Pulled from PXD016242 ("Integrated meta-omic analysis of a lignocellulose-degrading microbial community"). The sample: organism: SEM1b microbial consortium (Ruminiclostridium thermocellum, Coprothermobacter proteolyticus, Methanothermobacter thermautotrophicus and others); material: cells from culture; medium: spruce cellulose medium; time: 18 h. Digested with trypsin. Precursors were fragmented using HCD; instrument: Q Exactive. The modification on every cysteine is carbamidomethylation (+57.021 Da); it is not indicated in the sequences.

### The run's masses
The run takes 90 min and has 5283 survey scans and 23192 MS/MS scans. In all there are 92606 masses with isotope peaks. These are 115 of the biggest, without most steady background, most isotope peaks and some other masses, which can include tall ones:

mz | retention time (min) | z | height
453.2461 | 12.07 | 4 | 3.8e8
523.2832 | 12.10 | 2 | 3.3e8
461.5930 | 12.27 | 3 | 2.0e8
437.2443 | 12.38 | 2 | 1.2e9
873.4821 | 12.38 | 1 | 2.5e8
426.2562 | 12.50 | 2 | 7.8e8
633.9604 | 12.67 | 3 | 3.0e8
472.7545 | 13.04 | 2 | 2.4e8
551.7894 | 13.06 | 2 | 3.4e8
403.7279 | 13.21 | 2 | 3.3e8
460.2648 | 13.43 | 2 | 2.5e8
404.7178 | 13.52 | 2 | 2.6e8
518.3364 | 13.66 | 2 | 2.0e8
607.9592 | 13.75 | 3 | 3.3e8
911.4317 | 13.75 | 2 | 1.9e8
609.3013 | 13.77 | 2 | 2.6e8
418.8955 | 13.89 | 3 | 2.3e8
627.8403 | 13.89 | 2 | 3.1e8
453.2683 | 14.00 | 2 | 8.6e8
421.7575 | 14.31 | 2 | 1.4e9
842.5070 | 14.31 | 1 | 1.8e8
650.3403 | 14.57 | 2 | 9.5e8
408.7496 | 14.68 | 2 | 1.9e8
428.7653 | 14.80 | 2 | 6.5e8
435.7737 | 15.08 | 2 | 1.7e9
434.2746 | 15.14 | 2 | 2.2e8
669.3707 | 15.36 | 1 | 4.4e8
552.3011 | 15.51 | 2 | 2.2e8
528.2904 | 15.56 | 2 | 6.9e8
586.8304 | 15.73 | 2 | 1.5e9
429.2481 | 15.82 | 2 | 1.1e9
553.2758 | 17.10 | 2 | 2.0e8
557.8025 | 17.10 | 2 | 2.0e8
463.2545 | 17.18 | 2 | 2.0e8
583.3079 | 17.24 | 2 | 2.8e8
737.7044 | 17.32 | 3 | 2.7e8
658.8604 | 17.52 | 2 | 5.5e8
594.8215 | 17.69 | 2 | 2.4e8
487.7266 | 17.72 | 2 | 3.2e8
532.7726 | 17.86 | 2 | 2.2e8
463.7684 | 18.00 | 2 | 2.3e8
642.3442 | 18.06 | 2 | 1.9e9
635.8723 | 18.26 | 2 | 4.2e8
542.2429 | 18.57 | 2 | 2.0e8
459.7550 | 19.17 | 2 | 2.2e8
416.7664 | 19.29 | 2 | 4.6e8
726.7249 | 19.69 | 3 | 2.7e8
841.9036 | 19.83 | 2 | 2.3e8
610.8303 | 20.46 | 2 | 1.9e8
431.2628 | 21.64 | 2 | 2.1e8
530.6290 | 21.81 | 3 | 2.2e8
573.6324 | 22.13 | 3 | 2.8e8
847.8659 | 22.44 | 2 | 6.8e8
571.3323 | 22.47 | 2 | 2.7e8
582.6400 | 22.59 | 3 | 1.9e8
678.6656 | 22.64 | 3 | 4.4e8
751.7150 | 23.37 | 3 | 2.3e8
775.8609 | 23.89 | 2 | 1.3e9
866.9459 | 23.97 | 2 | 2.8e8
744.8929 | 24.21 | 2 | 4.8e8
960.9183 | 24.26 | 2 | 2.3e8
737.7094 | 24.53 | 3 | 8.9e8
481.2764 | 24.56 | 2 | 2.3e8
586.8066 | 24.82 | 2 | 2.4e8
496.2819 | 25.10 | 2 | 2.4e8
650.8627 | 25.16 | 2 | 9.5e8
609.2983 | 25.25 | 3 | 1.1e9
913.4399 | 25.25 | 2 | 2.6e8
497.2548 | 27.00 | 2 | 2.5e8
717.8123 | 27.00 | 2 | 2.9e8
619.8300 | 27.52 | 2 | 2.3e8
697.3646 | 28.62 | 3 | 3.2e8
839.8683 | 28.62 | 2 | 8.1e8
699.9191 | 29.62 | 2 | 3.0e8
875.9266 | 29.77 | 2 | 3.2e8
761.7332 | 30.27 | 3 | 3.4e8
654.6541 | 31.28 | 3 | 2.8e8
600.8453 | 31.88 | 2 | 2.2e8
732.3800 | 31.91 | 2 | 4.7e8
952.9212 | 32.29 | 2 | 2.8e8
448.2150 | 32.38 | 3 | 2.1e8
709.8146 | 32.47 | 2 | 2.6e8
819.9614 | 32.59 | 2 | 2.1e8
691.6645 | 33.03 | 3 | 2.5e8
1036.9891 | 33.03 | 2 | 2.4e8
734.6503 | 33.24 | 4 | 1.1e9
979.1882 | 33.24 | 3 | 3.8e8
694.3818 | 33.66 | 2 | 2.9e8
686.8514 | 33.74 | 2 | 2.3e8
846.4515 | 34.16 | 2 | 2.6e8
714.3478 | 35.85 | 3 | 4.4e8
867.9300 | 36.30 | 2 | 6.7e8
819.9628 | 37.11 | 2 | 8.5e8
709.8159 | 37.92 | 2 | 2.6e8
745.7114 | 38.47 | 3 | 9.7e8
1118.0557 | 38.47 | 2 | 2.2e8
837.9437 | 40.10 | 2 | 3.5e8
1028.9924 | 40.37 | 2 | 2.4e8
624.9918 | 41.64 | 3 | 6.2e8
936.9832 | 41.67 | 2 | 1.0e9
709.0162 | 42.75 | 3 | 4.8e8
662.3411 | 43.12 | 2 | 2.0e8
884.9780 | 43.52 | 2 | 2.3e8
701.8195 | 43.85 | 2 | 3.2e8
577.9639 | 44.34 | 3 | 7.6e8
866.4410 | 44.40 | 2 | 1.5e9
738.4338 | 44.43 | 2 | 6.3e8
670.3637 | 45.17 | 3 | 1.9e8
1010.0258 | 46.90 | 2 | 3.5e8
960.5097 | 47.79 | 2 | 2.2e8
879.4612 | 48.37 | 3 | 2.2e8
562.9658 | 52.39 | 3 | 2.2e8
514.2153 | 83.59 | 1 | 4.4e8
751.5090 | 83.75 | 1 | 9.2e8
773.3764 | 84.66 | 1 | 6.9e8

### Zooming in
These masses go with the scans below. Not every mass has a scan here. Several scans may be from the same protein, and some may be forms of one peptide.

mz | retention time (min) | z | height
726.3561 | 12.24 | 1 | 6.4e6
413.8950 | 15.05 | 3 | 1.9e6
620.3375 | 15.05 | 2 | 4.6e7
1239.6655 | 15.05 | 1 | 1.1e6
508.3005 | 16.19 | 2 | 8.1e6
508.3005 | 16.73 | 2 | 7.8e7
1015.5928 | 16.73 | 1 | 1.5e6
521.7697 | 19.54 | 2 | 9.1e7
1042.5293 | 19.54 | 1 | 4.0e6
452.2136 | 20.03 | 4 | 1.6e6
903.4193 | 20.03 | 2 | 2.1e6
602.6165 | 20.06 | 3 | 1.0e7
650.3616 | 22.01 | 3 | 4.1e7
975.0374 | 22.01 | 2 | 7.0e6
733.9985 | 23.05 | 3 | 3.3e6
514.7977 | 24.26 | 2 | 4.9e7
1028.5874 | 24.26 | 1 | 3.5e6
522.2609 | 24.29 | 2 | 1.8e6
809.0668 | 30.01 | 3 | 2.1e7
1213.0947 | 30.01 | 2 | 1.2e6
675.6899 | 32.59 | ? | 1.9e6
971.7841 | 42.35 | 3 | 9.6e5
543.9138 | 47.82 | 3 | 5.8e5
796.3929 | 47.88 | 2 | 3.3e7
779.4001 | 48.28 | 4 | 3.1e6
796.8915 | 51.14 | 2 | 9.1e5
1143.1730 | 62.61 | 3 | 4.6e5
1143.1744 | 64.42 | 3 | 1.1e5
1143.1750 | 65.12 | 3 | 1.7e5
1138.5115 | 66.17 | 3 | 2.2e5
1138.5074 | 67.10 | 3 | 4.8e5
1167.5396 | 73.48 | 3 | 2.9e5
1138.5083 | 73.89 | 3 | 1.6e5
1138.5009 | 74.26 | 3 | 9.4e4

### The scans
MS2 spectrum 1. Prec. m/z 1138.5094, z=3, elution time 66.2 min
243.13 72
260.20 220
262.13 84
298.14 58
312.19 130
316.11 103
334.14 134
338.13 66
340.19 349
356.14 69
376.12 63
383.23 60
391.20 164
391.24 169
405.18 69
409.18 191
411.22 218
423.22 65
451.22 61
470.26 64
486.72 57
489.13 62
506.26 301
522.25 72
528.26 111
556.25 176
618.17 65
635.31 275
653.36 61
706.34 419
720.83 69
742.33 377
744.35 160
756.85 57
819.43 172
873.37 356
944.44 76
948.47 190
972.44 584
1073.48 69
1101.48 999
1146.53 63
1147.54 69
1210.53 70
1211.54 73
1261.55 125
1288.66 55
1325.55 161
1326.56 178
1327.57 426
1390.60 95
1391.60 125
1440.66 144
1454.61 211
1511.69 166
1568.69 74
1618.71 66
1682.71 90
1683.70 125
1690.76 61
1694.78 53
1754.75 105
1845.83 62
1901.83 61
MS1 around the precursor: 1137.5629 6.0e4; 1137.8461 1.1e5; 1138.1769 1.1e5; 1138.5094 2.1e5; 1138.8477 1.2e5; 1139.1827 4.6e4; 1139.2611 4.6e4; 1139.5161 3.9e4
Annotation:
y2: 260.20
y3: 391.24
y4: 506.26
y5: 635.31
y6: 706.34
y7: 819.43
y8: 948.47
y10: 1210.53
y11: 1325.55
y12: 1454.61
y14: 1682.71
b4: 409.18
b5: 556.25
b6: 742.33
b7: 873.37
b8: 972.44
b8(2+): 486.72
b9: 1101.48
b11: 1327.57
b12: 1440.66
b12(2+): 720.83
b13: 1511.69
y10-64: 1146.53
y12-64: 1390.60
y14-64: 1618.71
y21-18(2+): 1211.54
y22-17(2+): 1261.55
b3-18: 262.13
a5: 528.26
a8: 944.44
a9: 1073.48
internal EI: 243.13
internal AED: 316.11
internal FAD: 334.14
internal EPE-18: 338.13
internal PEI: 340.19
internal EPE: 356.14
internal EDM: 376.12
internal AFAD: 405.18
internal PEIA: 411.22
y10-64 isotope: 1147.54
y11 isotope: 1326.56
y12-64 isotope: 1391.60
y14 isotope: 1683.70
Peptide call: HAAEFWMVEPEIAFADLEDDM[Oxidation]ELAEDMLK as its M+2 isotope - 99%
From: Asparagine--tRNA ligase (asnS, A3DBI2, Acetivibrio thermocellus)

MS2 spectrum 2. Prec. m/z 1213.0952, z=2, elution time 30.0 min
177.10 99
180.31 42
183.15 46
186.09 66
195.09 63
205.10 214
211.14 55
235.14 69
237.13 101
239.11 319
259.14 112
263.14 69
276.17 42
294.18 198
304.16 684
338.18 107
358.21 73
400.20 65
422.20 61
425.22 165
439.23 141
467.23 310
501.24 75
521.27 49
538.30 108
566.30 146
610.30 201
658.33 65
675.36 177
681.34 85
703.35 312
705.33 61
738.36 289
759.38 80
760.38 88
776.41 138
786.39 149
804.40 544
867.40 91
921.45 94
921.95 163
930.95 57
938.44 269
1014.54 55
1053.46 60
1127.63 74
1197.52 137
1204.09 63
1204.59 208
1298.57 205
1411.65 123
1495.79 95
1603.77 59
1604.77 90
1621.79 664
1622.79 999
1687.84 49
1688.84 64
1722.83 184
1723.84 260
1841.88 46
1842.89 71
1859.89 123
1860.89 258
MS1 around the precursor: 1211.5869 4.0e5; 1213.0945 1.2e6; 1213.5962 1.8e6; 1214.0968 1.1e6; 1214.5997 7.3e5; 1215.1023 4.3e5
Annotation:
y2: 294.18
y3: 425.22
y5: 610.30
y6: 681.34
y7: 738.36
y8: 867.40
y9: 938.44
y10: 1053.46
y12: 1197.52
y13: 1298.57
y14: 1411.65
y16: 1621.79
y17: 1722.83
y18: 1859.89
b2: 205.10
b3: 304.16
b4: 467.23
b5: 566.30
b6: 703.35
b7: 804.40
b9: 1014.54
b10: 1127.63
b16: 1687.84
y16-18: 1603.77
y16-17: 1604.77
y18-18: 1841.88
y18-18(2+): 921.45
b7-18: 786.39
a2: 177.10
a3: 276.17
a4: 439.23
a5: 538.30
a6: 675.36
a7: 776.41
p-18(2+): 1204.09
p-17(2+): 1204.59
internal PI-28: 183.15
internal GQ: 186.09
internal PI: 211.14
internal VY-28: 235.14
internal VH: 237.13
internal HT: 239.11
internal VY: 263.14
internal VHT: 338.18
internal YVH: 400.20
internal YVHT: 501.24
y18-18(2+) isotope: 921.95
y16 isotope: 1622.79
b16 isotope: 1688.84
y17 isotope: 1723.84
y18-18 isotope: 1842.89
y18 isotope: 1860.89
Peptide call: GFVYVHTPIITGSDAEGAGQMFK - 99%
From: Asparagine--tRNA ligase (asnS, A3DBI2, Acetivibrio thermocellus)

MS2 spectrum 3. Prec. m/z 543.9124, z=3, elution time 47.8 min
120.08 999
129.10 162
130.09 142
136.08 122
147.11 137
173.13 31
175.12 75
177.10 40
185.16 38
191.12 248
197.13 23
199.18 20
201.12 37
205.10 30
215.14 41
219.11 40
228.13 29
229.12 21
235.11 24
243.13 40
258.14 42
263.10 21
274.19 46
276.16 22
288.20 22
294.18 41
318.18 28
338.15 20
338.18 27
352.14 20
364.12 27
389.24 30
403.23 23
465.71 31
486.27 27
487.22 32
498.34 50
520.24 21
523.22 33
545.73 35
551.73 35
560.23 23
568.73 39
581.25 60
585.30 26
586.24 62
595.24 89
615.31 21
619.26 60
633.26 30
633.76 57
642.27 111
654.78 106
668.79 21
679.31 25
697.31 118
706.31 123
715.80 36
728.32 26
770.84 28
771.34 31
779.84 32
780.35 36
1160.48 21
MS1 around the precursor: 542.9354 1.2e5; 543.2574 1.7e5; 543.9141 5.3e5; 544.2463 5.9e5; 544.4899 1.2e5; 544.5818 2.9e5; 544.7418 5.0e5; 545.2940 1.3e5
Annotation:
y1: 147.11
y2: 294.18
y5: 585.30
y12(2+): 706.31
y13(2+): 779.84
y13(3+): 520.24
b2: 219.11
y1-18: 129.10
y1-17: 130.09
y11-18(2+): 668.79
y12-18(2+): 697.31
y13-18(2+): 770.84
a2: 191.12
internal FG-28: 177.10
internal FG: 205.10
internal LN: 228.13
internal SF: 235.11
internal GFI: 318.18
imm(F): 120.08
y13-18(2+) isotope: 771.34
y13(2+) isotope: 780.35
Peptide call: AFGFIELNDGSFFK and a calcium ion in place of two protons (+37.947 Da), position not fixed by the fragments - 40%
From: Asparagine--tRNA ligase (asnS, A3DBI2, Acetivibrio thermocellus), if the peptide is right

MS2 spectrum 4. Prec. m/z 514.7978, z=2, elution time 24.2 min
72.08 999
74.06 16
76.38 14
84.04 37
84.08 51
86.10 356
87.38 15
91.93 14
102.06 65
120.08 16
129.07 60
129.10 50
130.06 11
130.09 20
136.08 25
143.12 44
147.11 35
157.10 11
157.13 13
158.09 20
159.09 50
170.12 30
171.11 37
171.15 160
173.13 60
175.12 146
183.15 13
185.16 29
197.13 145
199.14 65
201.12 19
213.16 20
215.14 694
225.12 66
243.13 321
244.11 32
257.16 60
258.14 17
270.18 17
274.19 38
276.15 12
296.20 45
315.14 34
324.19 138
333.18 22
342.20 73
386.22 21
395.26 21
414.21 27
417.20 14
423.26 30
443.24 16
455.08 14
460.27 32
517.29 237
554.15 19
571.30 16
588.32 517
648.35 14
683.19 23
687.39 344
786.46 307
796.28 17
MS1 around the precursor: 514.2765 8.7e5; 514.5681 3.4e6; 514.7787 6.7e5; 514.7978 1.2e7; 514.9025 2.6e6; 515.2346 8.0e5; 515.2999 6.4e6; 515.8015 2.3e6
Annotation:
y1: 175.12
y2: 274.19
y3: 460.27
y4: 517.29
y5: 588.32
y6: 687.39
y7: 786.46
b2: 243.13
b3: 342.20
y1-17: 158.09
y2-17: 257.16
y3-17: 443.24
y5-17: 571.30
b2-18: 225.12
b3-18: 324.19
b4-18: 423.26
a1: 102.06
a2: 215.14
internal AG: 129.07
internal VA-28: 143.12
internal VA: 171.11
internal VV-28: 171.15
internal IV-28: 185.16
internal VV: 199.14
internal IV: 213.16
internal GW: 244.11
internal VVA: 270.18
internal AGW: 315.14
internal VAGW: 414.21
imm(V): 72.08
imm(E-18): 84.04
imm(L/I): 86.10
imm(W): 159.09
Peptide call: EIVVAGWVR - 99%
From: Asparagine--tRNA ligase (asnS, A3DBI2, Acetivibrio thermocellus)

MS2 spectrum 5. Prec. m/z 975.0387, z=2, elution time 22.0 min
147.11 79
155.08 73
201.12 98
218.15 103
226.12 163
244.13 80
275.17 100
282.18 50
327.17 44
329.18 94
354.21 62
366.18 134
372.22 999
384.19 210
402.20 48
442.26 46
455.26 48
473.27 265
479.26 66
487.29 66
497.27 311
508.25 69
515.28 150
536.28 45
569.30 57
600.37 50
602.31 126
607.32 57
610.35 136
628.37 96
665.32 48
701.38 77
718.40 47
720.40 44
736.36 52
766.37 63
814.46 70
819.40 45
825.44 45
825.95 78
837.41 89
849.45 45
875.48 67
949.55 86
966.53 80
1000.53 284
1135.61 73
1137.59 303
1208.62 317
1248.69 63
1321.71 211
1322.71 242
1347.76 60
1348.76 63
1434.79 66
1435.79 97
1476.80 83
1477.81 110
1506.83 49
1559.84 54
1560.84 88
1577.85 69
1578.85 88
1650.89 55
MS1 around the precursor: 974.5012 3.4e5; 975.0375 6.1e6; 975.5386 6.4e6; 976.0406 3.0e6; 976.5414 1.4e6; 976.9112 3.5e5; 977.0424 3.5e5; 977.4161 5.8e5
Annotation:
y1: 147.11
y2: 218.15
y3: 275.17
y4: 372.22
y5: 473.27
y6: 602.31
y7: 701.38
y8: 814.46
y10: 1000.53
y11: 1137.59
y11(2+): 569.30
y12: 1208.62
y13: 1321.71
y14: 1434.79
y17(2+): 825.44
b2: 201.12
b6: 515.28
b7: 628.37
b10: 949.55
b12: 1135.61
b13: 1248.69
b14: 1347.76
b15: 1476.80
b16: 1577.85
y4-18: 354.21
y5-18: 455.26
b3-18: 282.18
b6-18: 497.27
b7-18: 610.35
b16-18: 1559.84
a6: 487.29
a7: 600.37
internal PG: 155.08
internal PGA: 226.12
internal SVG: 244.13
internal TPGA: 327.17
internal GSAI: 329.18
y17(2+) isotope: 825.95
y13 isotope: 1322.71
b14 isotope: 1348.76
y14 isotope: 1435.79
b15 isotope: 1477.81
b16-18 isotope: 1560.84
b16 isotope: 1578.85
Peptide call: LSVGSAIIAHGELVETPGAK - 99%
From: Asparagine--tRNA ligase (asnS, A3DBI2, Acetivibrio thermocellus)

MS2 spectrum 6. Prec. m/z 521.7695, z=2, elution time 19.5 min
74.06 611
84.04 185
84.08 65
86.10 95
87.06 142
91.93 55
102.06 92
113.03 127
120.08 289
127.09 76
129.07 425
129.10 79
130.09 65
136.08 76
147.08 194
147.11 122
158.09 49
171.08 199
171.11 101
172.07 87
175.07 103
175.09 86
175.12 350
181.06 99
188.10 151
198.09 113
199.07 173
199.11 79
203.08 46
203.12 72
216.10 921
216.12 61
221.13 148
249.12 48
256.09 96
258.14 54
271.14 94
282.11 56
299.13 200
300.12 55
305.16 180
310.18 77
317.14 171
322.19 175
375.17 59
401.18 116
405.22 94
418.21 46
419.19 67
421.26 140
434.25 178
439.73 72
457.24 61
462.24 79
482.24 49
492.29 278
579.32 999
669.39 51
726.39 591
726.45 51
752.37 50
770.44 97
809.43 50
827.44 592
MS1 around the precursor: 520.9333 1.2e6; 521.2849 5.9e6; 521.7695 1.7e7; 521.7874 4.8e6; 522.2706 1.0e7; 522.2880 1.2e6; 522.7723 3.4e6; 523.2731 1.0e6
Annotation:
y1: 175.12
y2: 322.19
y3: 421.26
y4: 492.29
y5: 579.32
y6: 726.39
y7: 827.44
b2: 216.10
b3: 317.14
y1-17: 158.09
y2-17: 305.16
y7-18: 809.43
y7-18(2+): 405.22
y8-18(2+): 462.24
b2-18: 198.09
b2-17: 199.07
b3-18: 299.13
b3-17: 300.12
a1: 74.06
a2: 188.10
internal AV: 171.11
internal TF-28: 221.13
internal TF: 249.12
internal SAV: 258.14
imm(N): 87.06
imm(F): 120.08
Peptide call: TNTFSAVFR - 99%
From: Asparagine--tRNA ligase (asnS, A3DBI2, Acetivibrio thermocellus)

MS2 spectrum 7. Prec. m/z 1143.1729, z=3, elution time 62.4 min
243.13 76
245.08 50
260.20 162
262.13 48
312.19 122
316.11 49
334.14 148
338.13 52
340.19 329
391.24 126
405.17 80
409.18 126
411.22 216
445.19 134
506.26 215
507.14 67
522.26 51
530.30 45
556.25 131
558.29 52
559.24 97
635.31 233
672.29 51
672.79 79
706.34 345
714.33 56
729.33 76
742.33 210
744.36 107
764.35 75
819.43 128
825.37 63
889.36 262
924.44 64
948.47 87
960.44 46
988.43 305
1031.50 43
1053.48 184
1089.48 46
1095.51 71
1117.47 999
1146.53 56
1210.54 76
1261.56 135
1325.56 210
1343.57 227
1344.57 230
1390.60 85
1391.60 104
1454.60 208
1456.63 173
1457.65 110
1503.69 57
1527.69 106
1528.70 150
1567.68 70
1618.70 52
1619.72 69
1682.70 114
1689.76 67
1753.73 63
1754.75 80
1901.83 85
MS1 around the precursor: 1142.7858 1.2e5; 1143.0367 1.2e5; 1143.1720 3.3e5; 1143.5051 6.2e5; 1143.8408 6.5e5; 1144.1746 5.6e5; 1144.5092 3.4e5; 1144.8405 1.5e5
Annotation:
y2: 260.20
y3: 391.24
y4: 506.26
y5: 635.31
y6: 706.34
y7: 819.43
y8: 948.47
y9: 1095.51
y10: 1210.54
y11: 1325.56
y12: 1454.60
y13: 1567.68
y14: 1682.70
y15: 1753.73
b4: 409.18
b5: 556.25
b6: 742.33
b7: 889.36
b7(2+): 445.19
b8: 988.43
b9: 1117.47
b9(2+): 559.24
b11: 1343.57
b11(2+): 672.29
b13: 1527.69
b13(2+): 764.35
y9-64: 1031.50
y10-64: 1146.53
y12-64: 1390.60
y13-64: 1503.69
y14-64: 1618.70
y15-64: 1689.76
y22-17(2+): 1261.56
b3-18: 262.13
b7-64: 825.37
b8-64: 924.44
b9-64: 1053.48
a6: 714.33
a8: 960.44
a9: 1089.48
internal EI: 243.13
internal ED: 245.08
internal AED: 316.11
internal FAD: 334.14
internal PEI: 340.19
internal AFAD: 405.17
internal PEIA: 411.22
internal EDDM[Oxidation]: 507.14
internal PEIAF: 558.29
b11(2+) isotope: 672.79
b11 isotope: 1344.57
y12-64 isotope: 1391.60
b13 isotope: 1528.70
y14-64 isotope: 1619.72
y15 isotope: 1754.75
Peptide call: HAAEFWM[Oxidation]VEPEIAFADLEDDM[Oxidation]ELAEDMLK - 99%
From: Asparagine--tRNA ligase (asnS, A3DBI2, Acetivibrio thermocellus)

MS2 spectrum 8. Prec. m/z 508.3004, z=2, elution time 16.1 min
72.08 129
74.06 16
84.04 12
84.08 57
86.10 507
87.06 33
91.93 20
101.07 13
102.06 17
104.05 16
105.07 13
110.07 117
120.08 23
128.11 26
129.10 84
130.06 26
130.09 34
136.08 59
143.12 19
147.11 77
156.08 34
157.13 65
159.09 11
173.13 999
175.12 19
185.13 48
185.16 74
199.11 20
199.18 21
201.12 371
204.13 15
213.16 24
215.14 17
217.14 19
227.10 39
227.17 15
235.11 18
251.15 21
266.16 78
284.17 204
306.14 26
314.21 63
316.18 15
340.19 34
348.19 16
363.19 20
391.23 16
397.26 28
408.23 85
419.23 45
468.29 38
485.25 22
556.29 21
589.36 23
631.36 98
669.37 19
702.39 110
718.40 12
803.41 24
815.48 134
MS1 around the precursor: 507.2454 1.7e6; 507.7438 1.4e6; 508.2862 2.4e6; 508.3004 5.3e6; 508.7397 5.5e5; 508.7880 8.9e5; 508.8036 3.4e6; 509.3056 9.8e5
Annotation:
y1: 147.11
y2: 284.17
y3: 397.26
y4: 468.29
y5: 631.36
y5(2+): 316.18
y6: 702.39
y7: 815.48
b2: 201.12
b3: 314.21
y1-18: 129.10
y1-17: 130.09
y2-18: 266.16
a2: 173.13
internal LA-28: 157.13
internal LA: 185.13
internal LL-28: 199.18
internal LL: 227.17
internal AY: 235.11
internal IH: 251.15
internal AYA: 306.14
internal LAY: 348.19
internal LAYA: 419.23
internal YAIH: 485.25
imm(K-17): 84.08
imm(L/I): 86.10
imm(H): 110.07
imm(Y): 136.08
Peptide call: SLLAYAIHK - 99%
From: Asparagine--tRNA ligase (asnS, A3DBI2, Acetivibrio thermocellus)

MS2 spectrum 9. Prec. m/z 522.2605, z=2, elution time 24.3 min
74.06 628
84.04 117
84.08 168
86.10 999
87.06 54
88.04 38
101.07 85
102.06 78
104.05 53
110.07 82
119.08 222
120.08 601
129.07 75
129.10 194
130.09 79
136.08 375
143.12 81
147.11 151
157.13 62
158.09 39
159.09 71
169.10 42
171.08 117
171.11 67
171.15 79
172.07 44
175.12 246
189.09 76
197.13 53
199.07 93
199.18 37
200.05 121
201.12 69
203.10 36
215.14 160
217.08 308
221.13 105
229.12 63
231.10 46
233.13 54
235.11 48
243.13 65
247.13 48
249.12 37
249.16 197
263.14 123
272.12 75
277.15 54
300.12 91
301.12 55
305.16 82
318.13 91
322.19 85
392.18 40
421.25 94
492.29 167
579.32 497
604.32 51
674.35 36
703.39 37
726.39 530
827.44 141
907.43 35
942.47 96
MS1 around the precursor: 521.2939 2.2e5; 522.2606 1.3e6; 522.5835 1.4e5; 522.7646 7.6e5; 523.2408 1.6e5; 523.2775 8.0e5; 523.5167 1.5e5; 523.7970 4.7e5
Compared with scan 6, the neutral mass is about 0.98 Da heavier. The peaks in common include scan 6's y1, y2, y3, y4, y5, y6 and y7. Moved by the same mass: scan 6's b2 to 217.08, b3 to 318.13.
Annotation:
y1: 175.12
y2: 322.19
y3: 421.25
y4: 492.29
y5: 579.32
y6: 726.39
y7: 827.44
y8: 942.47
b2: 217.08
b3: 318.13
y1-17: 158.09
y2-17: 305.16
b2-18: 199.07
b2-17: 200.05
b3-18: 300.12
a1: 74.06
a2: 189.09
internal AV-28: 143.12
internal AV: 171.11
internal TF-28: 221.13
internal FS: 235.11
internal TF: 249.12
imm(F): 120.08
Peptide call: TN[Deamidated]TFSAVFR - 99%
From: Asparagine--tRNA ligase (asnS, A3DBI2, Acetivibrio thermocellus)

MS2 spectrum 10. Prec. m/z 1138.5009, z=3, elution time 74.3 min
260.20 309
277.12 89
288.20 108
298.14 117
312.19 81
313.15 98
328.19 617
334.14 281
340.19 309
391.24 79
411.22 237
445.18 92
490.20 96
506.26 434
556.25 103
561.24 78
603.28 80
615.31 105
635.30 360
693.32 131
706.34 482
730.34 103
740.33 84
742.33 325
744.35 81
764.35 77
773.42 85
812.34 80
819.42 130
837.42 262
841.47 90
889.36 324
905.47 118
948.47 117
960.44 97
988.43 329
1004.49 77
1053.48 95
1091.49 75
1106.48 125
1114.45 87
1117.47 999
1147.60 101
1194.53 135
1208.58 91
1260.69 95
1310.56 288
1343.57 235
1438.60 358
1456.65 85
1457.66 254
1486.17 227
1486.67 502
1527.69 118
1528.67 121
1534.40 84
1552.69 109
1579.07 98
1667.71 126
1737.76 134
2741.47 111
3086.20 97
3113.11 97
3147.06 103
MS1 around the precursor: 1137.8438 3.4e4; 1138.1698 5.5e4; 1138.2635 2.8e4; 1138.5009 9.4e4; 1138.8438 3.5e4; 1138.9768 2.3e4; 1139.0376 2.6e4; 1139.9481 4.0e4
Annotation:
y2: 260.20
y3: 391.24
y4: 506.26
y5: 635.30
y6: 706.34
y7: 819.42
y8: 948.47
y10: 1194.53
y12: 1438.60
y15: 1737.76
b5: 556.25
b6: 742.33
b7: 889.36
b7(2+): 445.18
b8: 988.43
b9: 1117.47
b11: 1343.57
b12: 1456.65
b13: 1527.69
b13(2+): 764.35
b9-64: 1053.48
a8: 960.44
internal EF: 277.12
internal FAD: 334.14
internal PEI: 340.19
internal PEIA: 411.22
b12 isotope: 1457.66
Peptide call: HAAEFWM[Oxidation]VEPEIAFADLEDDMELAEDMLK as its M+2 isotope - 90%
From: Asparagine--tRNA ligase (asnS, A3DBI2, Acetivibrio thermocellus)

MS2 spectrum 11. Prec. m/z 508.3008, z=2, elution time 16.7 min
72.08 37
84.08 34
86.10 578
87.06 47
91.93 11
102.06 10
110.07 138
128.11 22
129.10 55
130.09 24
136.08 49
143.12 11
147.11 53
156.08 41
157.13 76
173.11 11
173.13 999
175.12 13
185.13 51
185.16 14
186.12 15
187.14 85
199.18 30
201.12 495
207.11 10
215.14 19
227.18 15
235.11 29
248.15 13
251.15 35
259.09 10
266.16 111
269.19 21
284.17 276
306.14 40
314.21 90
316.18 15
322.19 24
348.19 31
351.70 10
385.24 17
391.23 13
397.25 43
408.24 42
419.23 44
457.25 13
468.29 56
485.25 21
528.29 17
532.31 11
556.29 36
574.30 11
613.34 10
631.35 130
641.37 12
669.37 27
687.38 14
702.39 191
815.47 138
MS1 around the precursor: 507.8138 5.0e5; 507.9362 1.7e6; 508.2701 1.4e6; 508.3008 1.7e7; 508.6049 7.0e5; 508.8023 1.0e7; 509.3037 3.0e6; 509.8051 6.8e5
The same precursor as scan 8. Shared peaks include scan 8's y1, y2, y3, y4, y5, y5(2+), y6 and y7.
Annotation:
y1: 147.11
y2: 284.17
y3: 397.25
y4: 468.29
y5: 631.35
y5(2+): 316.18
y6: 702.39
y6(2+): 351.70
y7: 815.47
y7(2+): 408.24
b2: 201.12
b3: 314.21
b4: 385.24
y1-18: 129.10
y1-17: 130.09
y2-18: 266.16
a2: 173.13
internal LA-28: 157.13
internal LA: 185.13
internal LL-28: 199.18
internal AY-28: 207.11
internal LL: 227.18
internal AY: 235.11
internal IH: 251.15
internal AYA: 306.14
internal AIH: 322.19
internal LAY: 348.19
internal LAYA: 419.23
internal YAIH: 485.25
imm(K-17): 84.08
imm(L/I): 86.10
imm(H): 110.07
imm(Y): 136.08
Peptide call: SLLAYAIHK - 99%
From: Asparagine--tRNA ligase (asnS, A3DBI2, Acetivibrio thermocellus)

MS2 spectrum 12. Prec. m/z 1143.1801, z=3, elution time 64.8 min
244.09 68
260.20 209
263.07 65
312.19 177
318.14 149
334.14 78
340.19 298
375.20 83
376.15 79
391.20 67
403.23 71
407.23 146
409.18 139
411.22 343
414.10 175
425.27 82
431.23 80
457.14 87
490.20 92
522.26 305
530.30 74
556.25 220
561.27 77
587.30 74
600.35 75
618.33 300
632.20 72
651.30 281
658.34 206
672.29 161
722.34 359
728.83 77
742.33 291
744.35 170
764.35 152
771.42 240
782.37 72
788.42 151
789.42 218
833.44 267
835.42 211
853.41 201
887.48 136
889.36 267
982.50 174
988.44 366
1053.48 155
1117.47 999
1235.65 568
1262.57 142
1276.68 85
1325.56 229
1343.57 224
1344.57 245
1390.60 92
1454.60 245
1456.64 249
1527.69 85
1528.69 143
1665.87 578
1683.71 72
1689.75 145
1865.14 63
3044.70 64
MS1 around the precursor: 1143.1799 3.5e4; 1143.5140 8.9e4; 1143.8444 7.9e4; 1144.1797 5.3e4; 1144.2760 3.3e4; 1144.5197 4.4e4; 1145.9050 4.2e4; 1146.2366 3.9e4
The same precursor as scan 7, but 2 min later. A modification may sit on another residue here, which would move the fragments between the two sites. Shared peaks include that scan's b9, b11, b11(2+), b13, b13(2+), y2, y11 and y12.
Annotation:
y2: 260.20
y3: 407.23
y4: 522.26
y5: 651.30
y6: 722.34
y7: 835.42
y11: 1325.56
y12: 1454.60
b4: 409.18
b5: 556.25
b6: 742.33
b7: 889.36
b8: 988.44
b9: 1117.47
b11: 1343.57
b11(2+): 672.29
b12: 1456.64
b12(2+): 728.83
b13: 1527.69
b13(2+): 764.35
y5-64: 587.30
y6-64: 658.34
y7-64: 771.42
y12-64: 1390.60
y15-64: 1689.75
b9-64: 1053.48
b23-18(2+): 1344.57
internal DM[Oxidation]: 263.07
internal FAD: 334.14
internal PEI: 340.19
internal M[Oxidation]VE: 376.15
internal IAFA: 403.23
internal PEIA: 411.22
b13 isotope: 1528.69
Peptide call: HAAEFWM[Oxidation]VEPEIAFADLEDDMELAEDM[Oxidation]LK - 90%
From: Asparagine--tRNA ligase (asnS, A3DBI2, Acetivibrio thermocellus)

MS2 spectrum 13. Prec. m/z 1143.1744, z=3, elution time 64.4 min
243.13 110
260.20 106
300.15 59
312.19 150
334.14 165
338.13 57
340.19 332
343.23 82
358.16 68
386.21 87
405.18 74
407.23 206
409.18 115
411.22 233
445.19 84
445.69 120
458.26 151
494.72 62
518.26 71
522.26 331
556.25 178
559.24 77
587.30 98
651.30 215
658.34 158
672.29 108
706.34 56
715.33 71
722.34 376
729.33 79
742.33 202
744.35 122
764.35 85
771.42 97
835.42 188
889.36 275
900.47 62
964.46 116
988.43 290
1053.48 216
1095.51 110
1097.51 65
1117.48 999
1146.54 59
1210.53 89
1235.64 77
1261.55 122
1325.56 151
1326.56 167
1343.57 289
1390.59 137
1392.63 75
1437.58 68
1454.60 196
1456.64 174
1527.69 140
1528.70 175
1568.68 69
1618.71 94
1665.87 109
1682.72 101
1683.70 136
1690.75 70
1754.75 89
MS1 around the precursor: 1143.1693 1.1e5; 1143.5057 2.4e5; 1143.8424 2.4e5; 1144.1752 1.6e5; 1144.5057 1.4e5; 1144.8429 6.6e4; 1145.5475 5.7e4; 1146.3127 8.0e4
Same precursor as scan 7, but 2 min later. A modification may sit on another residue here, which would move the fragments between the two sites. Shared peaks include that scan's b13, b13(2+), y2, y9, y10, y11, y12 and y14.
Annotation:
y2: 260.20
y3: 407.23
y4: 522.26
y5: 651.30
y6: 722.34
y7: 835.42
y8: 964.46
y9: 1095.51
y10: 1210.53
y11: 1325.56
y12: 1454.60
y14: 1682.72
b4: 409.18
b5: 556.25
b6: 742.33
b7: 889.36
b7(2+): 445.19
b8: 988.43
b8(2+): 494.72
b9: 1117.48
b9(2+): 559.24
b11: 1343.57
b11(2+): 672.29
b13: 1527.69
b13(2+): 764.35
y3-64: 343.23
y4-64: 458.26
y5-64: 587.30
y6-64: 658.34
y7-64: 771.42
y8-64: 900.47
y10-64: 1146.54
y12-64: 1390.59
y12-17: 1437.58
y14-64: 1618.71
y22-17(2+): 1261.55
b9-64: 1053.48
internal EI: 243.13
internal ADL: 300.15
internal FAD: 334.14
internal PEI: 340.19
internal DLE: 358.16
internal AFAD: 405.18
internal PEIA: 411.22
y11 isotope: 1326.56
b13 isotope: 1528.70
Peptide call: HAAEFWM[Oxidation]VEPEIAFADLEDDMELAEDM[Oxidation]LK - 99%
From: Asparagine--tRNA ligase (asnS, A3DBI2, Acetivibrio thermocellus)

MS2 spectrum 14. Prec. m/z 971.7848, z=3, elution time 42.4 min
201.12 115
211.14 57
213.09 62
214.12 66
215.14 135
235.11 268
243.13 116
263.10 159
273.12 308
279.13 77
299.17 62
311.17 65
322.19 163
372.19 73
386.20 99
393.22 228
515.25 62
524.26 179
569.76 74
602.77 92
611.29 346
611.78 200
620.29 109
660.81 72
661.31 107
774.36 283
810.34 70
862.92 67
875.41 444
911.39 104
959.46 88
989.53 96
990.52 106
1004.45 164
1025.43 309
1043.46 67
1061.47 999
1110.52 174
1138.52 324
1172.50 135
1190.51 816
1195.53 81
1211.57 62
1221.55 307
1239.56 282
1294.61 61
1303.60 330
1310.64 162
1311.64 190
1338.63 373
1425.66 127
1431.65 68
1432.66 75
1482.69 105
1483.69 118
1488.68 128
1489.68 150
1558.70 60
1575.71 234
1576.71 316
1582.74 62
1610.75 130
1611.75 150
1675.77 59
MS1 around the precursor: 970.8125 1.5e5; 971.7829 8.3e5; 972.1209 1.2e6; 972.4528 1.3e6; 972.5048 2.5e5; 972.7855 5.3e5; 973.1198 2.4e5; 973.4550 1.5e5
Annotation:
y2: 322.19
y3: 393.22
y4: 524.26
y5: 611.29
y6: 774.36
y7: 875.41
y8: 1004.45
y9: 1061.47
y10: 1190.51
y11: 1303.60
y12: 1431.65
y13: 1488.68
y14: 1575.71
b2: 263.10
b6: 810.34
b7: 911.39
b8: 1025.43
b9: 1138.52
b9(2+): 569.76
b10: 1239.56
b10(2+): 620.29
b11: 1338.63
b12: 1425.66
b13: 1482.69
b14: 1610.75
y9-18: 1043.46
y10-18: 1172.50
b10-18: 1221.55
b11-18(2+): 660.81
a2: 235.11
a9: 1110.52
a10: 1211.57
a11: 1310.64
a14: 1582.74
internal TV: 201.12
internal LT: 215.14
internal LE: 243.13
internal SGQ: 273.12
internal GQL: 299.17
internal VSGQ: 372.19
internal SGQL: 386.20
b11-18(2+) isotope: 661.31
a11 isotope: 1311.64
y12 isotope: 1432.66
b13 isotope: 1483.69
y13 isotope: 1489.68
y14 isotope: 1576.71
b14 isotope: 1611.75
Peptide call: DFFDRETNLTVSGQLEGETYSMAFR - 99%
From: Asparagine--tRNA ligase (asnS, A3DBI2, Acetivibrio thermocellus)

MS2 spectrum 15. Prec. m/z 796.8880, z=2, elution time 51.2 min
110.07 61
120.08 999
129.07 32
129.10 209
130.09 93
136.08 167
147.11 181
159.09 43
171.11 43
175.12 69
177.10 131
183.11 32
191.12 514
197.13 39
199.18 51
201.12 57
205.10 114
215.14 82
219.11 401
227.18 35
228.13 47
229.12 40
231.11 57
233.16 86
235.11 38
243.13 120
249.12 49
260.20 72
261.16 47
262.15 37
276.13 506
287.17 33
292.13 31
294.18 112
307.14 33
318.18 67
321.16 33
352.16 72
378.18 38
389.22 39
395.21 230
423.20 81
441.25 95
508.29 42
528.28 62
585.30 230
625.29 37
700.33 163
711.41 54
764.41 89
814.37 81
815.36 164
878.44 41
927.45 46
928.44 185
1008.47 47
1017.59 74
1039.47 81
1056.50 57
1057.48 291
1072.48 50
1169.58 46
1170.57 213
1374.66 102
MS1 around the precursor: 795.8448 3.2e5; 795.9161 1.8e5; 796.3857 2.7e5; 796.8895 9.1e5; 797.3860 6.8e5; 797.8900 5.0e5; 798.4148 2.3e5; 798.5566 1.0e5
Annotation:
y1: 147.11
y2: 294.18
y3: 441.25
y4: 528.28
y5: 585.30
y6: 700.33
y7: 815.36
y8: 928.44
y9: 1057.48
y10: 1170.57
y12: 1374.66
b2: 219.11
b3: 276.13
b4: 423.20
b9: 1008.47
y1-18: 129.10
y1-17: 130.09
y9-18: 1039.47
a2: 191.12
a4: 395.21
internal FG-28: 177.10
internal LN[Deamidated]-28: 201.12
internal FG: 205.10
internal IE-28: 215.14
internal LN[Deamidated]: 229.12
internal FI-28: 233.16
internal SF: 235.11
internal IE: 243.13
internal FI: 261.16
internal GSF: 292.13
internal GFI: 318.18
internal FGF: 352.16
imm(F): 120.08
Peptide call: AFGFIELN[Deamidated]DGSFFK - 98%
From: Asparagine--tRNA ligase (asnS, A3DBI2, Acetivibrio thermocellus)

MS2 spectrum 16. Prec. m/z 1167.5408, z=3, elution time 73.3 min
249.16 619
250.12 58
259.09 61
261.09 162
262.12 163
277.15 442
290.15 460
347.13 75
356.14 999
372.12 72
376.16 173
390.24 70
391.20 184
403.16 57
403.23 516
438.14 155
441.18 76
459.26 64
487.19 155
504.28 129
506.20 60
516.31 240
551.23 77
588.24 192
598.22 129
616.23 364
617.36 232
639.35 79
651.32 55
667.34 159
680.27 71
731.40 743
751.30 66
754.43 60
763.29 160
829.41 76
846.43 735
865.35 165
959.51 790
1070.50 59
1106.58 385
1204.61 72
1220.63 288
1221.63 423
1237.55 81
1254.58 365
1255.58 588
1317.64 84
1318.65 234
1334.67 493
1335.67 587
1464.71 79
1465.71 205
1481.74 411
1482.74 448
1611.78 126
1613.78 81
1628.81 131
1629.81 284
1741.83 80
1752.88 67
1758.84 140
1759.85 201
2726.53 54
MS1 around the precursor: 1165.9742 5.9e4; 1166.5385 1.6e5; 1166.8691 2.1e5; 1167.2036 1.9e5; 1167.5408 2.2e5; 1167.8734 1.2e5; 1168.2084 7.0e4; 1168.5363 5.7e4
Annotation:
y2: 290.15
y3: 403.23
y4: 516.31
y5: 617.36
y6: 731.40
y7: 846.43
y8: 959.51
y9: 1106.58
y10: 1220.63
y11: 1334.67
y12: 1481.74
y13: 1628.81
b2: 277.15
b3: 390.24
b4: 504.28
b5: 667.34
b10: 1254.58
y7-17: 829.41
y11-17: 1317.64
y12-17: 1464.71
y13-17: 1611.78
b10-17: 1237.55
a2: 249.16
a5: 639.35
internal EE: 259.09
internal EM: 261.09
internal FN: 262.12
internal PEE: 356.14
internal FNN: 376.16
internal INY: 391.20
internal CLE: 403.16
internal NYC: 438.14
internal PEEM: 487.19
internal INYC: 551.23
internal PEEME: 616.23
internal PEEMEF: 763.29
y10 isotope: 1221.63
b10 isotope: 1255.58
y11-17 isotope: 1318.65
y11 isotope: 1335.67
y12-17 isotope: 1465.71
y12 isotope: 1482.74
y13 isotope: 1629.81
Peptide call: YIINYCLENAPEEMEFFNNFIDNTLLDR as its M+3 isotope - 95%
From: Asparagine--tRNA ligase (asnS, A3DBI2, Acetivibrio thermocellus)

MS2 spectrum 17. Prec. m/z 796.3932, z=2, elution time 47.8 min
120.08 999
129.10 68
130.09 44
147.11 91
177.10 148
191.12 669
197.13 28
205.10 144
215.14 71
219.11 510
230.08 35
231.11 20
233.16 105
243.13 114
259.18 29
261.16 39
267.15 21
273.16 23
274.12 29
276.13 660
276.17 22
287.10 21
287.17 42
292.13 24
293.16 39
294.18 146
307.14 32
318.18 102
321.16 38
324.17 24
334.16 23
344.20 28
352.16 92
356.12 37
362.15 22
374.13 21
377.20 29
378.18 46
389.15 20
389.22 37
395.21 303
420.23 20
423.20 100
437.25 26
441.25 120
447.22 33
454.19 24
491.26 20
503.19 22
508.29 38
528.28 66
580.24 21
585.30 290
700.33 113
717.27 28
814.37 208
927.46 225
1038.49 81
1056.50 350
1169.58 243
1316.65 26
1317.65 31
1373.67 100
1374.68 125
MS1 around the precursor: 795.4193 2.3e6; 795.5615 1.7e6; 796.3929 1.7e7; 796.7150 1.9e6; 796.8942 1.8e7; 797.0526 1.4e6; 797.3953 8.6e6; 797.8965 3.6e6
Relative to scan 15, this peptide measures about 0.99 Da lighter. Recurring here: that scan's b3, b4, y1, y2, y3, y4, y5 and y6. Shifted by that mass: that scan's y7 to 814.37, y8 to 927.46, y9 to 1056.50, y10 to 1169.58, y12 to 1373.67.
Annotation:
y1: 147.11
y2: 294.18
y3: 441.25
y4: 528.28
y5: 585.30
y6: 700.33
y7: 814.37
y8: 927.46
y9: 1056.50
y10: 1169.58
y11: 1316.65
y12: 1373.67
b2: 219.11
b3: 276.13
b4: 423.20
y1-18: 129.10
y1-17: 130.09
y2-18: 276.17
y9-18: 1038.49
a2: 191.12
a4: 395.21
internal FG-28: 177.10
internal FG: 205.10
internal IE-28: 215.14
internal ND: 230.08
internal FI-28: 233.16
internal IE: 243.13
internal FI: 261.16
internal GSF-18: 274.12
internal NDG: 287.10
internal GSF: 292.13
internal GFI: 318.18
internal FGF: 352.16
internal NDGS: 374.13
internal GFIE: 447.22
imm(F): 120.08
y11 isotope: 1317.65
y12 isotope: 1374.68
Peptide call: AFGFIELNDGSFFK - 99%
From: Asparagine--tRNA ligase (asnS, A3DBI2, Acetivibrio thermocellus)

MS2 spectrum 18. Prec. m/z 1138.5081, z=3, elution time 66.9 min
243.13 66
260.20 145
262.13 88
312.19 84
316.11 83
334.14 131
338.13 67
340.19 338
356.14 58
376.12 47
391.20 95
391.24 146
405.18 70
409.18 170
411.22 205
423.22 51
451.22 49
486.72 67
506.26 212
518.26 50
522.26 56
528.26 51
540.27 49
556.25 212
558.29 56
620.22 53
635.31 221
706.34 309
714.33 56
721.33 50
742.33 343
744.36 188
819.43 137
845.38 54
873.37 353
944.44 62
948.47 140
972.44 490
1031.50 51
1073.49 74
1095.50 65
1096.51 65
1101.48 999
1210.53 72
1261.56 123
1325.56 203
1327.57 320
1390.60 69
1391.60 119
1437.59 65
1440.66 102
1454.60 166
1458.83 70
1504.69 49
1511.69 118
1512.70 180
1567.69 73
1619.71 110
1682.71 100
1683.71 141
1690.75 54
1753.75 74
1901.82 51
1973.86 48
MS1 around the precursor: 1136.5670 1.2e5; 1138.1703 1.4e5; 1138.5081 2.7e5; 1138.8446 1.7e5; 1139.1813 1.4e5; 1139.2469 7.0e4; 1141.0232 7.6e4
Annotation:
y2: 260.20
y3: 391.24
y4: 506.26
y5: 635.31
y6: 706.34
y7: 819.43
y8: 948.47
y9: 1095.50
y10: 1210.53
y11: 1325.56
y12: 1454.60
y13: 1567.69
y14: 1682.71
y15: 1753.75
b4: 409.18
b5: 556.25
b6: 742.33
b7: 873.37
b8: 972.44
b8(2+): 486.72
b9: 1101.48
b11: 1327.57
b12: 1440.66
b13: 1511.69
y9-64: 1031.50
y12-64: 1390.60
y22-17(2+): 1261.56
b3-18: 262.13
a5: 528.26
a6: 714.33
a7: 845.38
a8: 944.44
a9: 1073.49
internal EI: 243.13
internal AED: 316.11
internal FAD: 334.14
internal EPE-18: 338.13
internal PEI: 340.19
internal EPE: 356.14
internal EDM: 376.12
internal AFAD: 405.18
internal PEIA: 411.22
internal PEIAF: 558.29
y9 isotope: 1096.51
y12-64 isotope: 1391.60
b13 isotope: 1512.70
y14 isotope: 1683.71
Peptide call: HAAEFWMVEPEIAFADLEDDM[Oxidation]ELAEDMLK as its M+2 isotope - 99%
From: Asparagine--tRNA ligase (asnS, A3DBI2, Acetivibrio thermocellus)

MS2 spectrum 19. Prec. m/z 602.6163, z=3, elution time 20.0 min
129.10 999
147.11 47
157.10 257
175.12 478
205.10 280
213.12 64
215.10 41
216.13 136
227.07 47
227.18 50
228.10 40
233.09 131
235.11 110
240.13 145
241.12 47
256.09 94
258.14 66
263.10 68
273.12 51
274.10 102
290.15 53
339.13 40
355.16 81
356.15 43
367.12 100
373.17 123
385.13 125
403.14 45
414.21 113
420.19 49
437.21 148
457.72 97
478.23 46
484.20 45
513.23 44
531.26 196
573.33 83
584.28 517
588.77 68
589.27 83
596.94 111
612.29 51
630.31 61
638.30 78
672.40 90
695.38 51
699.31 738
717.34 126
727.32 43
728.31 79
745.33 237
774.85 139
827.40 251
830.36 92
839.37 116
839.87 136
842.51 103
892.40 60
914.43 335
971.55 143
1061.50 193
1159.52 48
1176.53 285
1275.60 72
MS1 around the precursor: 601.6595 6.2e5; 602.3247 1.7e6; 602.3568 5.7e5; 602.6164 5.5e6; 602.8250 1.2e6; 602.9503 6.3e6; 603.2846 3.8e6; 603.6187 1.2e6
Annotation:
y1: 175.12
y2: 290.15
y3: 437.21
y4: 584.28
y5: 699.31
y6: 827.40
y6(2+): 414.21
y7: 914.43
y7(2+): 457.72
y8: 1061.50
y8(2+): 531.26
y9: 1176.53
y9(2+): 588.77
y10: 1275.60
y10(2+): 638.30
y12(2+): 717.34
y13(2+): 774.85
y14(2+): 839.37
b2: 258.14
b3: 373.17
b6: 630.31
b7: 745.33
b8: 892.40
y2-17: 273.12
y3-17: 420.19
y14-18(2+): 830.36
b2-18: 240.13
b2-17: 241.12
b3-18: 355.16
b3-17: 356.15
b5-18: 513.23
b6-18: 612.29
b7-18: 727.32
b7-17: 728.31
p-17(3+): 596.94
internal VD: 215.10
internal SK: 216.13
internal FS: 235.11
internal DGT-18: 256.09
internal DF: 263.10
internal DGT: 274.10
internal EDGT: 403.14
internal DFSK: 478.23
y9(2+) isotope: 589.27
y14(2+) isotope: 839.87
Peptide call: KEDGTVDFSKDFFDR - 99%
From: Asparagine--tRNA ligase (asnS, A3DBI2, Acetivibrio thermocellus)

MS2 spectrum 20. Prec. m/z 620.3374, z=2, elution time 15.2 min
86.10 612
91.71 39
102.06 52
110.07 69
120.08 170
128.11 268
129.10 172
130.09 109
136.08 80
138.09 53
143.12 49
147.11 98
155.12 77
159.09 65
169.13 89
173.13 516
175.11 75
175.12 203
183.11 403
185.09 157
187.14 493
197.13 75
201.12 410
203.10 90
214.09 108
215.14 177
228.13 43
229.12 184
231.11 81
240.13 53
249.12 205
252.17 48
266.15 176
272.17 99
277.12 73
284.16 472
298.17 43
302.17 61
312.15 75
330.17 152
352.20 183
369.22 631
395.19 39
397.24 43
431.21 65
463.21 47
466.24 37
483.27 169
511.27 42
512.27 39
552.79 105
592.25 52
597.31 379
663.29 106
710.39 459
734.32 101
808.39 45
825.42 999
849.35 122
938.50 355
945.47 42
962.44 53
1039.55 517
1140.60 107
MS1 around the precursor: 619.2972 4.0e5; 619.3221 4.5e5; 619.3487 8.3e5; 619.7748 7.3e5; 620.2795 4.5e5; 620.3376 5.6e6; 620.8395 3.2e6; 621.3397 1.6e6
Annotation:
y1: 175.12
y2: 272.17
y3: 369.22
y4: 483.27
y5: 597.31
y6: 710.39
y7: 825.42
y8: 938.50
y9: 1039.55
y10: 1140.60
b2: 201.12
b3: 302.17
y3-17: 352.20
y4-17: 466.24
y7-17: 808.39
y9-18(2+): 511.27
b2-18: 183.11
b3-18: 284.16
b4-18: 397.24
b5-18: 512.27
a2: 173.13
internal TT-28: 175.11
internal TT-18: 185.09
internal TL-28: 187.14
internal TL-18: 197.13
internal TT: 203.10
internal TL: 215.14
internal IN: 228.13
internal LD: 229.12
internal TLD-18: 312.15
internal TLD: 330.17
internal TTLD: 431.21
imm(L/I): 86.10
Peptide call: VTTLDINNPPR - 99%
From: Asparagine--tRNA ligase (asnS, A3DBI2, Acetivibrio thermocellus)

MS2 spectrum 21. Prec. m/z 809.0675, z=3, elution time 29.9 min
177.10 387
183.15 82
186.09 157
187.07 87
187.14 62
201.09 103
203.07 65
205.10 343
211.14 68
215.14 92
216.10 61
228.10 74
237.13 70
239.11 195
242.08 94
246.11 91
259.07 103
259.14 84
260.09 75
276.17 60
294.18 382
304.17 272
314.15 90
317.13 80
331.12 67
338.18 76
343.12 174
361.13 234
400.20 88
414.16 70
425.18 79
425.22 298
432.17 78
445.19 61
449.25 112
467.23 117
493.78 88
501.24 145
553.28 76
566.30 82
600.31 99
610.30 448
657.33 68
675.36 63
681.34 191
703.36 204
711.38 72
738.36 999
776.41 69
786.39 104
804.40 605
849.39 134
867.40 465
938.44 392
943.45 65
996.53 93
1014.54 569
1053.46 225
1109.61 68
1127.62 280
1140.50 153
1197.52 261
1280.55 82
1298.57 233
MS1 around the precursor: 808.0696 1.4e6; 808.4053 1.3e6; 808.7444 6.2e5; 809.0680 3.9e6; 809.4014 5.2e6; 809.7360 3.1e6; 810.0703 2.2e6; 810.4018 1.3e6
The same neutral mass as scan 2, in a different charge state and at about the same time. The peaks in common include that scan's y5, y6, y7, y8, y9, y10, y12 and y13.
Annotation:
y2: 294.18
y3: 425.22
y4: 553.28
y5: 610.30
y6: 681.34
y7: 738.36
y8: 867.40
y9: 938.44
y10: 1053.46
y11: 1140.50
y12: 1197.52
y13: 1298.57
b2: 205.10
b3: 304.17
b4: 467.23
b5: 566.30
b6: 703.36
b7: 804.40
b9: 1014.54
b10: 1127.62
y8-18: 849.39
y13-18: 1280.55
b7-18: 786.39
b9-18: 996.53
b10-18: 1109.61
a2: 177.10
a3: 276.17
a6: 675.36
a7: 776.41
internal PI-28: 183.15
internal GQ: 186.09
internal DA: 187.07
internal IT-28: 187.14
internal AE: 201.09
internal SD: 203.07
internal PI: 211.14
internal IT: 215.14
internal TGS-18: 228.10
internal VH: 237.13
internal HT: 239.11
internal GSD-18: 242.08
internal TGS: 246.11
internal GSD: 260.09
internal GAGQ: 314.15
internal GQM: 317.13
internal GSDA: 331.12
internal VHT: 338.18
internal TGSD: 361.13
internal YVH: 400.20
internal HTPI: 449.25
internal YVHT: 501.24
Peptide call: GFVYVHTPIITGSDAEGAGQMFK - 99%
From: Asparagine--tRNA ligase (asnS, A3DBI2, Acetivibrio thermocellus)

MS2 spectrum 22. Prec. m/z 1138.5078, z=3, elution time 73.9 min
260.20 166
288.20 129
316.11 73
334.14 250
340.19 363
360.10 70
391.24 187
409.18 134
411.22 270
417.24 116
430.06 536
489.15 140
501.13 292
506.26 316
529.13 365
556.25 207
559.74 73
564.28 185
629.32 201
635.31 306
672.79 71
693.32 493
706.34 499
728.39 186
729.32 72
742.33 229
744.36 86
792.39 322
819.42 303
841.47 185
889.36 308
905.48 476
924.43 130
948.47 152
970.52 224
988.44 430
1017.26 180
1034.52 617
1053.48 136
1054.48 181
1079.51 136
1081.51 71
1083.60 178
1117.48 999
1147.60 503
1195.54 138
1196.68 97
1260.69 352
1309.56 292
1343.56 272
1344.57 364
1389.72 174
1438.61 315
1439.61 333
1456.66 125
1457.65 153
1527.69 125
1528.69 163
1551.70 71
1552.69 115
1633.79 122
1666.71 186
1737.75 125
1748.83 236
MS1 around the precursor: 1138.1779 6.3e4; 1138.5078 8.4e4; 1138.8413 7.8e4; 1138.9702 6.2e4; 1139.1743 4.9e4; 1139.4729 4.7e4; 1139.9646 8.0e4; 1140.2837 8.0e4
Annotation:
y2: 260.20
y3: 391.24
y4: 506.26
y5: 635.31
y6: 706.34
y7: 819.42
y8: 948.47
y9: 1079.51
y11: 1309.56
y12: 1438.61
y13: 1551.70
y14: 1666.71
y15: 1737.75
b4: 409.18
b5: 556.25
b6: 742.33
b7: 889.36
b8: 988.44
b9: 1117.48
b11: 1343.56
b12: 1456.66
b13: 1527.69
b8-64: 924.43
b9-64: 1053.48
b23-18(2+): 1344.57
internal AED: 316.11
internal FAD: 334.14
internal PEI: 340.19
internal EDD: 360.10
internal PEIA: 411.22
internal PEIAFA: 629.32
b9-64 isotope: 1054.48
y12 isotope: 1439.61
b12 isotope: 1457.65
b13 isotope: 1528.69
y13 isotope: 1552.69
Peptide call: HAAEFWM[Oxidation]VEPEIAFADLEDDMELAEDMLK as its M+2 isotope - 99%
From: Asparagine--tRNA ligase (asnS, A3DBI2, Acetivibrio thermocellus)

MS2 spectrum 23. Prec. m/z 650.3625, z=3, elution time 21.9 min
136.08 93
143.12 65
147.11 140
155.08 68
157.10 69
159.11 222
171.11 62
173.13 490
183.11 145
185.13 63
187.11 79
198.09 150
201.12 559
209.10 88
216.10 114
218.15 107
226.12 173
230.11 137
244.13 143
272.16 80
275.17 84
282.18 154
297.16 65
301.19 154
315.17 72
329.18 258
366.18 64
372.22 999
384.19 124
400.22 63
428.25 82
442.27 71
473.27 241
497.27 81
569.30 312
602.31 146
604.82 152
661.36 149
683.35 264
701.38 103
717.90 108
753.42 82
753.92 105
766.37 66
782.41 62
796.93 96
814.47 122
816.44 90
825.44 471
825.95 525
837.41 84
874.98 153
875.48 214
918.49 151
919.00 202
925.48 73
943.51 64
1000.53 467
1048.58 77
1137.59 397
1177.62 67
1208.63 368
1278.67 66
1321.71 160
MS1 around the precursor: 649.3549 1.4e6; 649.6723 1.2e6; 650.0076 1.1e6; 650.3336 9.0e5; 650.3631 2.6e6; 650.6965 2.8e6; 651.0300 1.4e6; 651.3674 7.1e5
Same neutral mass as scan 5, in a different charge state and at about the same time. Recurring here: scan 5's y7, y8, y10, y11, y11(2+), y12, y13 and y17(2+).
Annotation:
y1: 147.11
y2: 218.15
y3: 275.17
y4: 372.22
y5: 473.27
y6: 602.31
y7: 701.38
y8: 814.47
y9: 943.51
y10: 1000.53
y11: 1137.59
y11(2+): 569.30
y12: 1208.63
y12(2+): 604.82
y13: 1321.71
y13(2+): 661.36
y14(2+): 717.90
y15(2+): 753.42
y16(2+): 796.93
y17(2+): 825.44
y18(2+): 874.98
y19(2+): 918.49
b2: 201.12
y17-18(2+): 816.44
b2-18: 183.11
b3-18: 282.18
b6-18: 497.27
a2: 173.13
internal PG: 155.08
internal VG: 157.10
internal SV-28: 159.11
internal AI: 185.13
internal SV: 187.11
internal GSA-18: 198.09
internal AH: 209.10
internal GSA: 216.10
internal PGA: 226.12
internal SVG: 244.13
internal SAI: 272.16
internal VGSA: 315.17
internal GSAI: 329.18
y15(2+) isotope: 753.92
y17(2+) isotope: 825.95
y18(2+) isotope: 875.48
y19(2+) isotope: 919.00
Peptide call: LSVGSAIIAHGELVETPGAK - 99%
From: Asparagine--tRNA ligase (asnS, A3DBI2, Acetivibrio thermocellus)

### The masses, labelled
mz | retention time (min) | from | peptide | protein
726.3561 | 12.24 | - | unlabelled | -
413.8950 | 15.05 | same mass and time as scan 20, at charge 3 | VTTLDINNPPR | asnS
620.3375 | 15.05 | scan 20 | VTTLDINNPPR | asnS
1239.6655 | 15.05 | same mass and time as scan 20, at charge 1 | VTTLDINNPPR | asnS
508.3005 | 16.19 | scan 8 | SLLAYAIHK | asnS
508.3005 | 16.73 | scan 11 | SLLAYAIHK | asnS
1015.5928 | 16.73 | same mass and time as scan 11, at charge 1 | SLLAYAIHK | asnS
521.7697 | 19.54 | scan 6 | TNTFSAVFR | asnS
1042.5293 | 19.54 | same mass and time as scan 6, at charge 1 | TNTFSAVFR | asnS
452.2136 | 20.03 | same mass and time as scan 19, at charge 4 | KEDGTVDFSKDFFDR | asnS
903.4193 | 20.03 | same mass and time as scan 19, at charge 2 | KEDGTVDFSKDFFDR | asnS
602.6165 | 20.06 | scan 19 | KEDGTVDFSKDFFDR | asnS
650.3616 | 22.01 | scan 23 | LSVGSAIIAHGELVETPGAK | asnS
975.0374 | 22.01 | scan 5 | LSVGSAIIAHGELVETPGAK | asnS
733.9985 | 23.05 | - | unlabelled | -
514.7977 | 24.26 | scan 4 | EIVVAGWVR | asnS
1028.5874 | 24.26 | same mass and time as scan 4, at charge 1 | EIVVAGWVR | asnS
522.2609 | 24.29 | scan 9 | TN[Deamidated]TFSAVFR | asnS
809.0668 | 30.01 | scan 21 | GFVYVHTPIITGSDAEGAGQMFK | asnS
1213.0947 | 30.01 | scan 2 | GFVYVHTPIITGSDAEGAGQMFK | asnS
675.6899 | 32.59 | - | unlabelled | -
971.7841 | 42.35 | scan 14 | DFFDRETNLTVSGQLEGETYSMAFR | asnS
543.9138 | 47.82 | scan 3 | AFGFIELNDGSFFK plus a calcium ion in place of two protons (+37.947 Da), site not determined (only a guess) | asnS, if the peptide is right
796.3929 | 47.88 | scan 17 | AFGFIELNDGSFFK | asnS
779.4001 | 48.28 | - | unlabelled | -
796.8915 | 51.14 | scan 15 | AFGFIELN[Deamidated]DGSFFK | asnS
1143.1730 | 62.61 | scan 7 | HAAEFWM[Oxidation]VEPEIAFADLEDDM[Oxidation]ELAEDMLK | asnS
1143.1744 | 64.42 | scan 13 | HAAEFWM[Oxidation]VEPEIAFADLEDDMELAEDM[Oxidation]LK | asnS
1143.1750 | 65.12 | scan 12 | HAAEFWM[Oxidation]VEPEIAFADLEDDMELAEDM[Oxidation]LK | asnS
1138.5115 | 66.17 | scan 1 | HAAEFWMVEPEIAFADLEDDM[Oxidation]ELAEDMLK as its M+2 isotope | asnS
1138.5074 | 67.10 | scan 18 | HAAEFWMVEPEIAFADLEDDM[Oxidation]ELAEDMLK as its M+2 isotope | asnS
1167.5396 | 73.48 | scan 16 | YIINYCLENAPEEMEFFNNFIDNTLLDR as its M+3 isotope | asnS
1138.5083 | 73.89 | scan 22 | HAAEFWM[Oxidation]VEPEIAFADLEDDMELAEDMLK as its M+2 isotope | asnS
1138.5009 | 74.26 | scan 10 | HAAEFWM[Oxidation]VEPEIAFADLEDDMELAEDMLK as its M+2 isotope | asnS

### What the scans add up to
- Scans 1, 2, 4, 5, 6, 7, 8, 9, 10, 11, 12, 13, 14, 15, 16, 17, 18, 19, 20, 21, 22 and 23: 11 peptides of Asparagine--tRNA ligase (asnS, A3DBI2, Acetivibrio thermocellus). These scans cover residues 20-28, 35-48, 68-87, 129-137, 140-148, 154-222 and 241-297 of its 464 residues. Scan 3 may belong here too.